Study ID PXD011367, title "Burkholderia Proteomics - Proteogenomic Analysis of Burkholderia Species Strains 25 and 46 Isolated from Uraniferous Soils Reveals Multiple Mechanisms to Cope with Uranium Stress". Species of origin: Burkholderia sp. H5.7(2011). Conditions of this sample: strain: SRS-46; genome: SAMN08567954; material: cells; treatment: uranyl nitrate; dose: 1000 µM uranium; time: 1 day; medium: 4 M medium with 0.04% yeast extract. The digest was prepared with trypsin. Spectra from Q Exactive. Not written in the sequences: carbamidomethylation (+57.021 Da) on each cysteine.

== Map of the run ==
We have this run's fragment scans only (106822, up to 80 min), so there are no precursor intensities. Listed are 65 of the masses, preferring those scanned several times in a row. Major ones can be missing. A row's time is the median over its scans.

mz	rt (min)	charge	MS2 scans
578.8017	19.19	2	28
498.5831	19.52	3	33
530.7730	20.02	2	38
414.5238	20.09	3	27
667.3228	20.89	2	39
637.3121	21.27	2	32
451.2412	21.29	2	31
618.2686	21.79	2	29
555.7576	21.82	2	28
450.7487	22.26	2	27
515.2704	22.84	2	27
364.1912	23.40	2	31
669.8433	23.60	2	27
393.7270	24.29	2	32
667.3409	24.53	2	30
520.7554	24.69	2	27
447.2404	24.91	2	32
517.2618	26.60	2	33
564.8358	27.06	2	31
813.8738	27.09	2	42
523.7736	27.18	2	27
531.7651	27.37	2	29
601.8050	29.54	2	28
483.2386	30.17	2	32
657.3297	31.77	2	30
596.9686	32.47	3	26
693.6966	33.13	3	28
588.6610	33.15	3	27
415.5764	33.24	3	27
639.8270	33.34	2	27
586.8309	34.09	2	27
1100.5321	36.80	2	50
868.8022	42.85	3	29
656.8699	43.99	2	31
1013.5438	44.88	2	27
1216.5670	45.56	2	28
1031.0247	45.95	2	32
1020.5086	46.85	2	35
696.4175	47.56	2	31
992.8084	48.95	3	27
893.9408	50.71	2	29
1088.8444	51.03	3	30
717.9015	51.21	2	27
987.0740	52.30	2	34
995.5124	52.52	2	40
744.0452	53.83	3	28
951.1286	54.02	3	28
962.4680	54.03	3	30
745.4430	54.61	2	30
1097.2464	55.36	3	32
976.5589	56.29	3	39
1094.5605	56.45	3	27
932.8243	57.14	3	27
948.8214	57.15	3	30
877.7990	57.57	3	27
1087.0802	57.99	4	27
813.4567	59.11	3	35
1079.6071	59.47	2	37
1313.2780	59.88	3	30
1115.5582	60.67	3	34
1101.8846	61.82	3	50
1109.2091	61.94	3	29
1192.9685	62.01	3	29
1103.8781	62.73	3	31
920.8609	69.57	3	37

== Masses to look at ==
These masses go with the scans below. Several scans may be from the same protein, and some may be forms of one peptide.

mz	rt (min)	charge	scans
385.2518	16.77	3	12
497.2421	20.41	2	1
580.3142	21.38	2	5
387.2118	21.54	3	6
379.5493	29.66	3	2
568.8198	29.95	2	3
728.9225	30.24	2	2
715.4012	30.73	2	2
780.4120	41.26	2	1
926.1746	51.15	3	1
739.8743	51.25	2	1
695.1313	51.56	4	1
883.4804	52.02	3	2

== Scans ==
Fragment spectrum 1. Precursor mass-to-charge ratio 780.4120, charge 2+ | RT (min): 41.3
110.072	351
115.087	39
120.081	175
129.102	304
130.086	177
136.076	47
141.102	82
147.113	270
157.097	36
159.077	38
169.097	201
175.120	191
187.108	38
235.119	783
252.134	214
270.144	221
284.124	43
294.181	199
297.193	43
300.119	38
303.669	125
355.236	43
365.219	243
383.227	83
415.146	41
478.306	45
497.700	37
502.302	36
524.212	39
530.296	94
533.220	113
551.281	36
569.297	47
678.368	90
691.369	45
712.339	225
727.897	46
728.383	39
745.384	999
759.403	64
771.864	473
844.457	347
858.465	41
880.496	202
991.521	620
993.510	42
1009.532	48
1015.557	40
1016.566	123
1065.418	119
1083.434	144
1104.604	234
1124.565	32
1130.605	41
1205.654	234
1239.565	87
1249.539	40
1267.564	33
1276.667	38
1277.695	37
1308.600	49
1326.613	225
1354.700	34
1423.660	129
Top candidate: GEPATLFVPATVSDR, probability 0.99
What each peak is: 745.38: y7 | 991.52: y9 | 844.46: y8 | 1104.60: y10 | 1205.65: y11 | 270.14: int. PAT | 252.13: int. PAT-H2O | 175.12: y1 | 120.08: immonium F | 530.30: int. PATLF | 678.37: y13-H2O(2+) | 383.23: int. PATL | 569.30: b6 | 284.12: b3 | 159.08: a2 | 551.28: b6-H2O
Likely also present: HPSDDEPFSALAFK (2+), giving 147.11: y1 | 235.12: b2 | 294.18: y2 | 365.22: y3 | 478.31: y4 | 880.50: y8 | 1009.53: y9 | 1083.43: b10 | 1124.57: y10 | 1267.56: b12 | 1326.61: y12

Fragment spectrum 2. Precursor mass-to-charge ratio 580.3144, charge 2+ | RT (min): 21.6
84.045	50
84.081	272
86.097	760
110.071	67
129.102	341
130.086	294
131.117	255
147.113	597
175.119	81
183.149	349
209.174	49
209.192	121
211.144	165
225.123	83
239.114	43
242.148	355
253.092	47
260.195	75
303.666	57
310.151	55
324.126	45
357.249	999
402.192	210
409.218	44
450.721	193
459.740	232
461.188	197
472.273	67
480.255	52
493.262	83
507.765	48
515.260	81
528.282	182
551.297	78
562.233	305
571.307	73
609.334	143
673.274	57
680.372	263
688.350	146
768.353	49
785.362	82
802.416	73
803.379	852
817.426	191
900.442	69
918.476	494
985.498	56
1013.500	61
Top candidate: LQTHAHDPIK, probability 0.99
What each peak is: 357.25: y3 | 803.38: b7 | 86.10: immonium L/I | 147.11: y1 | 918.48: y8 | 242.15: b2 | 183.15: int. PI-CO | 129.10: y1-H2O | 130.09: y1-NH3 | 84.08: immonium K-NH3 | 680.37: y6 | 459.74: y8(2+) | 402.19: b7(2+) | 461.19: int. HAHD | 450.72: b8(2+) | 817.43: y7 | 211.14: int. PI | 688.35: b6 | 609.33: y5 | 225.12: b2-NH3 | 785.36: b7-H2O | 515.26: y9-NH3(2+) | 551.30: b5 | 260.20: y2 | 571.31: p-H2O(2+) | 900.44: b8 | 110.07: immonium H | 472.27: y4 | 1013.50: b9 | 310.15: int. THA | 480.26: b4 | 84.05: immonium Q-NH3 | 253.09: int. HD | 324.13: int. AHD | 409.22: y7(2+) | 239.11: int. TH

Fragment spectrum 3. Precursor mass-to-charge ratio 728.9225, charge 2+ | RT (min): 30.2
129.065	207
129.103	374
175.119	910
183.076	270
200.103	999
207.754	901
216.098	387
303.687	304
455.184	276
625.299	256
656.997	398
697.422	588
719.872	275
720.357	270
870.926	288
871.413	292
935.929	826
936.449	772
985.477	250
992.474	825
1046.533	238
Top candidate: none found

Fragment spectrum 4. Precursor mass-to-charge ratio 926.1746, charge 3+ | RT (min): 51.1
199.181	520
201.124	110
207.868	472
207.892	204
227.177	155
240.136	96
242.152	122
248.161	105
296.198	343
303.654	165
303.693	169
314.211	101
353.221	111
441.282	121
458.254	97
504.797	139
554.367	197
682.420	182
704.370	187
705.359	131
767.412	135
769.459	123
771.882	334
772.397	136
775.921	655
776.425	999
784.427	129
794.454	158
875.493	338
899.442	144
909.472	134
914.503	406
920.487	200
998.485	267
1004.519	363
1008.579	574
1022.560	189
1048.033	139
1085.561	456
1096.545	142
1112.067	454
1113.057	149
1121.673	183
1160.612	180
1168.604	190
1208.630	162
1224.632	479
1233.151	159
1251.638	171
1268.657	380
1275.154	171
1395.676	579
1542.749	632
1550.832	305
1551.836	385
Top candidate: KLAGALGASPAAILFGSNDLDKNYTLR, probability 0.99
What each peak is: 1542.75: y13 | 1395.68: y12 | 1008.58: b12 | 1112.07: y21(2+) | 1004.52: y18(2+) | 296.20: b3-NH3 | 771.88: y13(2+) | 920.49: y16(2+) | 554.37: b6 | 1168.60: y22(2+) | 1022.56: y8 | 1121.67: b13 | 682.42: b8 | 1251.64: y10 | 794.45: y6 | 1048.03: y19(2+) | 504.80: b12(2+) | 909.47: y7 | 769.46: b9 | 441.28: b5 | 353.22: b4-NH3 | 240.14: int. PAA

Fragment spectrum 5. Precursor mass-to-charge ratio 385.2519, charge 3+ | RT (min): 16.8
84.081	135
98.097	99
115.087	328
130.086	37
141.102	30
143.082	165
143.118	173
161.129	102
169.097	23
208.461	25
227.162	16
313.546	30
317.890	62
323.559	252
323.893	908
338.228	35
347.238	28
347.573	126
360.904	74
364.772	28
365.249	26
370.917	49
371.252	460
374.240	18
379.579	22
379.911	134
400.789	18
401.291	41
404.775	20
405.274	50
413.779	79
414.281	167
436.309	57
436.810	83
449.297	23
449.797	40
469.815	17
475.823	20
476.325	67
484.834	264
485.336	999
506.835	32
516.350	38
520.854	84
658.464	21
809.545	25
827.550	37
Top candidate: unassigned

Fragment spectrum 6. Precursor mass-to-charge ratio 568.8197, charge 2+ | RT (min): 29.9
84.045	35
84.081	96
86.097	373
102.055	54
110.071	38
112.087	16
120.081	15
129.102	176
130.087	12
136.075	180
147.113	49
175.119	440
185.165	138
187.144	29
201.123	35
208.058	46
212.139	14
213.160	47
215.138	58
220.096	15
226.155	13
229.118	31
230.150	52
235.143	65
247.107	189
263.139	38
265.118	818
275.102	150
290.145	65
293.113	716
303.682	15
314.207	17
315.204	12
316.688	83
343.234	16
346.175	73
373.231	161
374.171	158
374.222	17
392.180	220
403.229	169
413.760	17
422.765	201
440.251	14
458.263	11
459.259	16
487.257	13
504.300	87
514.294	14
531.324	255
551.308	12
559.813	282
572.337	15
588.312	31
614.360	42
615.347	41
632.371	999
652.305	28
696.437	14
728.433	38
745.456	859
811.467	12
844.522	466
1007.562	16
Top candidate: EYVITKLDR, probability 0.99
What each peak is: 632.37: y5 | 745.46: y6 | 265.12: a2 | 293.11: b2 | 844.52: y7 | 175.12: y1 | 86.10: immonium L/I | 559.81: p-H2O(2+) | 531.32: y4 | 392.18: b3 | 422.77: y7(2+) | 136.08: immonium Y | 403.23: y3 | 373.23: y6(2+) | 374.17: b3-H2O | 275.10: b2-H2O | 185.17: int. VI-CO | 84.08: immonium K-NH3 | 504.30: y8(2+) | 316.69: y5(2+) | 290.15: y2 | 235.14: int. YV-CO | 215.14: int. IT | 102.06: a1 | 230.15: int. TK | 213.16: int. VI | 614.36: y5-H2O | 615.35: y5-NH3 | 263.14: int. YV | 728.43: y6-NH3 | 84.05: immonium E-H2O | 201.12: int. LD-CO | 229.12: int. LD | 187.14: int. IT-CO | 314.21: int. VIT | 413.76: y7-H2O(2+) | 112.09: immonium R-NH3 | 343.23: int. ITK | 212.14: int. TK-H2O | 514.29: y4-NH3 | 487.26: b4-H2O | 458.26: int. TKLD

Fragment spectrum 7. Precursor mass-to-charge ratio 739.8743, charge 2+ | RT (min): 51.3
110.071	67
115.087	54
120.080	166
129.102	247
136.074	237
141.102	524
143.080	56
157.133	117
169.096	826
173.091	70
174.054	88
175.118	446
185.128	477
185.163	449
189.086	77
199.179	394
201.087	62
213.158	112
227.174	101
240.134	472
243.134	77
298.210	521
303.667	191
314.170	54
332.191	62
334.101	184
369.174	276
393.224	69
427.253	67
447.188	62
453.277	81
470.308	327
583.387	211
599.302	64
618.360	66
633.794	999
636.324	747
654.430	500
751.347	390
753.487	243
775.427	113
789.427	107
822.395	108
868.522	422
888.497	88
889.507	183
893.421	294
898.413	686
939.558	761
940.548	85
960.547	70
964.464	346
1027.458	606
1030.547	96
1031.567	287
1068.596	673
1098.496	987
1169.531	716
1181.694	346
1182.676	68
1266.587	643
Top candidate: VLPAAEFDGWFAR, probability 0.98
What each peak is: 633.79: y11(2+) | 1098.50: y9 | 636.32: y5 | 1169.53: y10 | 898.41: y7 | 1266.59: y11 | 1027.46: y8 | 240.13: int. PAA | 185.16: a2 | 175.12: y1 | 751.35: y6 | 369.17: int. PAAE | 120.08: immonium F | 213.16: b2 | 393.22: y3

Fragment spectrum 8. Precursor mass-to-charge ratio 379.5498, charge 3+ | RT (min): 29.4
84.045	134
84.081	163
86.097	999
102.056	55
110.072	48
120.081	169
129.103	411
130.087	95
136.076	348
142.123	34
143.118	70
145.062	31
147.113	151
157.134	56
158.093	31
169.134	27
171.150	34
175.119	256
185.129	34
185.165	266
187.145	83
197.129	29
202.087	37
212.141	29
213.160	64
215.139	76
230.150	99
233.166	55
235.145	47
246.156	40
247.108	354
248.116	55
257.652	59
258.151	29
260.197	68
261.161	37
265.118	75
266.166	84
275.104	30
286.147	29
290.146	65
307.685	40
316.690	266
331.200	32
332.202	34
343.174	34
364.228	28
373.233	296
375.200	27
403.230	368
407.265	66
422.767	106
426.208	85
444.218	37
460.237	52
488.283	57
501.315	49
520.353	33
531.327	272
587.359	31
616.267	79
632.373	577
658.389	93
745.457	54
Same neutral mass as scan 6, at another charge. Recurring here: scan 6's y2, y3, y4, y5, y5(2+), y6, y6(2+) and y7(2+).
Top candidate: EYVITKLDR, probability 0.99
What each peak is: 86.10: immonium L/I | 632.37: y5 | 403.23: y3 | 136.08: immonium Y | 373.23: y6(2+) | 531.33: y4 | 316.69: y5(2+) | 185.17: int. VI-CO | 175.12: y1 | 84.08: immonium K-NH3 | 84.05: immonium E-H2O | 422.77: y7(2+) | 230.15: int. TK | 266.17: y4(2+) | 187.15: int. IT-CO | 215.14: int. IT | 265.12: a2 | 290.15: y2 | 213.16: int. VI | 257.65: y4-NH3(2+) | 102.06: a1 | 745.46: y6 | 307.69: y5-H2O(2+) | 158.09: y1-NH3 | 275.10: b2-H2O | 197.13: int. IT-H2O | 212.14: int. TK-H2O | 364.23: y6-H2O(2+)

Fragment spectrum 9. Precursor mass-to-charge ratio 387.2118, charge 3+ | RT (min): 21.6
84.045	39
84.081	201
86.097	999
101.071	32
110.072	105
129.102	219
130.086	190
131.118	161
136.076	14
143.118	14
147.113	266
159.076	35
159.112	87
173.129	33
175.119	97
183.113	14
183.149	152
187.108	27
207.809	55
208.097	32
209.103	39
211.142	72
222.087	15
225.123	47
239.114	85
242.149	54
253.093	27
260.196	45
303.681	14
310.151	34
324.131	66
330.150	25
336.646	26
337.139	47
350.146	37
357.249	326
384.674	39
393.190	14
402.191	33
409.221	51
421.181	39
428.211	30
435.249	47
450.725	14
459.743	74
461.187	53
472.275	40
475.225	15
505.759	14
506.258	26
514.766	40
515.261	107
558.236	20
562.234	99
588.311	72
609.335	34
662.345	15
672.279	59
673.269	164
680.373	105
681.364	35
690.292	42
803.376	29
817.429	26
The same neutral mass as scan 2, in a different charge state and at about the same time. The peaks in common include that scan's y2, y3, y4, y5, y6, y7, y7(2+) and y8(2+).
Top candidate: LQTHAHDPIK, probability 0.99
What each peak is: 86.10: immonium L/I | 357.25: y3 | 147.11: y1 | 129.10: y1-H2O | 84.08: immonium K-NH3 | 130.09: y1-NH3 | 183.15: int. PI-CO | 515.26: y9-NH3(2+) | 110.07: immonium H | 680.37: y6 | 239.11: int. TH | 459.74: y8(2+) | 211.14: int. PI | 324.13: int. AHD | 242.15: b2 | 461.19: int. HAHD | 409.22: y7(2+) | 225.12: b2-NH3 | 260.20: y2 | 514.77: y9-H2O(2+) | 472.28: y4 | 421.18: int. AHDP | 84.05: immonium Q-NH3 | 209.10: int. HA | 350.15: int. HDP | 310.15: int. THA | 609.34: y5 | 402.19: b7(2+) | 101.07: immonium Q | 803.38: b7 | 253.09: int. HD | 817.43: y7 | 450.73: b8(2+) | 393.19: b7-H2O(2+)

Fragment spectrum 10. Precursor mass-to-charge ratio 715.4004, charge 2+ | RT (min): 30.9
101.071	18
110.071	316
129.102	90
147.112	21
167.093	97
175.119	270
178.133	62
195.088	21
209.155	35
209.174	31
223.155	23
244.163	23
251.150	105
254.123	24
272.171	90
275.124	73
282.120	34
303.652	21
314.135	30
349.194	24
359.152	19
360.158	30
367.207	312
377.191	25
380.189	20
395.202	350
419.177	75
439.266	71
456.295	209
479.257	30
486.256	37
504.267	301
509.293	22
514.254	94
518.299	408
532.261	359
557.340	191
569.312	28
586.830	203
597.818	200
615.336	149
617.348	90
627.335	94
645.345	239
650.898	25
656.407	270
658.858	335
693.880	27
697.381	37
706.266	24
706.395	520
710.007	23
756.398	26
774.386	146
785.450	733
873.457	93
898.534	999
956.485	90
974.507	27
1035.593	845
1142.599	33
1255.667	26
Top candidate: ISGHHLEVTPAIR, probability 0.99
What each peak is: 898.53: y8 | 1035.59: y9 | 785.45: y7 | 706.40: p-H2O(2+) | 518.30: y9(2+) | 532.26: b5 | 395.20: b4 | 658.86: y12(2+) | 110.07: immonium H | 367.21: a4 | 504.27: a5 | 175.12: y1 | 656.41: y6 | 645.35: b6 | 456.30: y4 | 586.83: y10(2+) | 557.34: y5 | 615.34: y11(2+) | 774.39: b7 | 251.15: int. HL | 167.09: int. GH-CO | 627.34: b6-H2O | 514.25: b5-H2O | 873.46: b8 | 956.49: b9-H2O | 617.35: a6 | 419.18: int. SGHH | 275.12: int. HH | 439.27: y4-NH3 | 282.12: int. SGH | 1142.60: b11 | 479.26: int. HLEV | 974.51: b9 | 1255.67: b12 | 377.19: b4-H2O | 223.16: int. HL-CO | 509.29: y9-H2O(2+) | 195.09: int. GH

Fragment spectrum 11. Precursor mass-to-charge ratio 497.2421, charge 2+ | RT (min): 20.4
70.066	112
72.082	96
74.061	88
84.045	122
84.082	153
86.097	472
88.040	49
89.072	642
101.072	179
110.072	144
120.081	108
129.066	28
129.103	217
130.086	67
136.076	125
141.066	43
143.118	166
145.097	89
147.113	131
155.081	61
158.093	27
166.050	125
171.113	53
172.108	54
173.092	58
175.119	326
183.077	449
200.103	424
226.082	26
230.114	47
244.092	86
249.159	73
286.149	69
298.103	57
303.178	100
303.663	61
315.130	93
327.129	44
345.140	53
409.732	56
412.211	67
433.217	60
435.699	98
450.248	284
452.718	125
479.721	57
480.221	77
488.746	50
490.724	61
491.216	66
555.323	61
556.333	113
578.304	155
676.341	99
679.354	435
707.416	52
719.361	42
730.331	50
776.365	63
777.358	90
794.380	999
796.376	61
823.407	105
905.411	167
Top candidate: AQDTQFQR, probability 0.99
What each peak is: 794.38: y6 | 183.08: b2-NH3 | 679.35: y5 | 200.10: b2 | 175.12: y1 | 450.25: y3 | 101.07: immonium Q | 905.41: y7-NH3 | 578.30: y4 | 452.72: y7-H2O(2+) | 84.05: immonium Q-NH3 | 120.08: immonium F | 303.18: y2 | 315.13: b3 | 777.36: y6-NH3 | 74.06: immonium T | 244.09: int. QD | 286.15: y2-NH3 | 776.37: y6-H2O | 433.22: y3-NH3 | 298.10: b3-NH3 | 172.11: a2 | 345.14: int. QDT | 88.04: immonium D | 230.11: int. TQ | 327.13: int. QDT-H2O | 158.09: y1-NH3

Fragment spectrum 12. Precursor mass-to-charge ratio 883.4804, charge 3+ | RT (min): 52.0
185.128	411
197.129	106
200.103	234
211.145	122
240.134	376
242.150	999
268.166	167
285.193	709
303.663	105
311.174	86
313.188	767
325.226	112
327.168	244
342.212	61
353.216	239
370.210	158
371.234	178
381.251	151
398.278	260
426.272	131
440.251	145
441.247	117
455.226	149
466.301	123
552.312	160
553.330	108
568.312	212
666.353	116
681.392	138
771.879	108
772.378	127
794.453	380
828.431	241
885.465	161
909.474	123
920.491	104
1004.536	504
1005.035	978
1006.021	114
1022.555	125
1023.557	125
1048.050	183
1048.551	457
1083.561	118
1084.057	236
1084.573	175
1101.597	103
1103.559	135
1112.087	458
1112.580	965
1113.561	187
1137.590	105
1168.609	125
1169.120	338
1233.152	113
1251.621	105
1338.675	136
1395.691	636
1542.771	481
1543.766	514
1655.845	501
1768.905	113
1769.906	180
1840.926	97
Compared with scan 4, the neutral mass is about 128.08 Da lighter. Recurring here: that scan's y12, y13, y13(2+), y16(2+), y18(2+), y19(2+), y21(2+) and y22(2+).
Top candidate: LAGALGASPAAILFGSNDLDKNYTLR, probability 0.99
What each peak is: 242.15: b3 | 1005.04: y18(2+) M+1 | 1112.58: y21(2+) M+1 | 313.19: b4 | 285.19: a4 | 1395.69: y12 | 1543.77: y13 M+1 | 1004.54: y18(2+) | 1655.85: y14 | 1542.77: y13 | 1112.09: y21(2+) | 185.13: b2 | 794.45: y6 | 240.13: int. PAA | 1169.12: y22(2+) M+1 | 398.28: a5 | 327.17: int. ASPA | 828.43: y14(2+) | 353.22: int. PAAI | 1084.06: y20(2+) M+1 | 200.10: int. AGA | 1048.05: y19(2+) | 1769.91: y15 M+1 | 371.23: y3-H2O | 552.31: y4 | 1338.68: y11 | 1103.56: y21-NH3(2+) | 426.27: b5 | 772.38: y13(2+) M+1 | 1023.56: y8 M+1 | 1168.61: y22(2+) | 1022.56: y8 | 466.30: int. PAAIL | 909.47: y7 | 1083.56: y20(2+) | 666.35: y5 | 1768.91: y15 | 771.88: y13(2+) | 1251.62: y10 | 1137.59: y9 | 920.49: y16(2+)

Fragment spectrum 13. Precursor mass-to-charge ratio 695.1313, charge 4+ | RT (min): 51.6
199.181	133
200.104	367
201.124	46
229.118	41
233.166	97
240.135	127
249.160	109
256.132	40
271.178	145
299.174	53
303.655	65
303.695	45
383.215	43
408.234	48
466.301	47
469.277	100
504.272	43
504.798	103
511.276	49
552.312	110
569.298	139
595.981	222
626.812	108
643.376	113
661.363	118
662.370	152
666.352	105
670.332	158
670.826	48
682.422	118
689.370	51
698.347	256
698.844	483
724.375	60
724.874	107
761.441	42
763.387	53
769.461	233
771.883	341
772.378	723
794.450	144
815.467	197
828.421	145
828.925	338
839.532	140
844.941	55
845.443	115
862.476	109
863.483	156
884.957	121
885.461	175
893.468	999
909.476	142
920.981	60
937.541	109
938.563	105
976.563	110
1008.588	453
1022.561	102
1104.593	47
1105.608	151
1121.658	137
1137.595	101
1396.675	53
Relative to scan 4, this peptide measures about 0.99 Da heavier. The peaks in common include that scan's b8, b9, b12, b12(2+), b13, y6, y7 and y8. Moved by the same mass, divided by the ion's charge: scan 4's y12 to 1396.68, y13(2+) to 772.38, y16(2+) to 920.98.
Top candidate: KLAGALGASPAAILFGSN(+0.98)DLDKNYTLR, probability 0.98
What each peak is: 772.38: y13(2+) | 698.84: y12(2+) | 1008.59: b12 | 200.10: int. AGA | 828.93: y14(2+) | 769.46: b9 | 885.46: y15(2+) | 670.33: y11(2+) | 271.18: y2-NH3 | 794.45: y6 | 909.48: y7 | 569.30: y9(2+) | 1121.66: b13 | 240.14: int. PAA | 682.42: b8 | 552.31: y4 | 937.54: b11 | 626.81: y10(2+) | 666.35: y5 | 504.80: b12(2+) | 1022.56: y8 | 1137.60: y9 | 469.28: b11(2+) | 920.98: y16(2+) | 299.17: int. GALG | 1396.68: y12 | 1104.59: b23-H2O(2+) | 466.30: int. PAAIL | 201.12: int. DL-CO | 229.12: int. DL | 256.13: int. ASP

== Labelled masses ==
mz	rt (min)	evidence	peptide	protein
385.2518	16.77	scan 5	unknown	-
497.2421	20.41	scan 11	AQDTQFQR	lolA
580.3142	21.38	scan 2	LQTHAHDPIK	raiA
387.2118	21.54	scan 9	LQTHAHDPIK	raiA
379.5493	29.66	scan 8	EYVITKLDR	raiA
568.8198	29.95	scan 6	EYVITKLDR	raiA
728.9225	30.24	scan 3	unknown	-
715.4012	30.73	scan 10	ISGHHLEVTPAIR	raiA
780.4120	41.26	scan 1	GEPATLFVPATVSDR	a variant or close relative of DUF2891 domain-containing protein (A0AA88Z0B7)
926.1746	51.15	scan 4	KLAGALGASPAAILFGSNDLDKNYTLR	lolA
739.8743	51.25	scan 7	VLPAAEFDGWFAR	DUF2891 domain-containing protein (A0AA88Z0B7)
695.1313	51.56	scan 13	KLAGALGASPAAILFGSN(+0.98)DLDKNYTLR	lolA
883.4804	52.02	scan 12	LAGALGASPAAILFGSNDLDKNYTLR	lolA

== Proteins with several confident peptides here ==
- Scans 1 and 7: 2 peptides of DUF2891 domain-containing protein (DM43_1185, A0AA88Z0B7, Burkholderia cepacia) or of its close relatives.
- Scans 2, 6, 8, 9 and 10: 3 peptides of Ribosome hibernation promoting factor (raiA, A0A081V5R0, Burkholderia cepacia). These scans cover residues 5-26 and 97-106 of its 119 residues.
- Scans 4, 11, 12 and 13: 3 peptides of Outer-membrane lipoprotein carrier protein (lolA, A0AA40REZ4, Burkholderia ubonensis). These scans cover residues 125-151 and 168-175 of its 229 residues.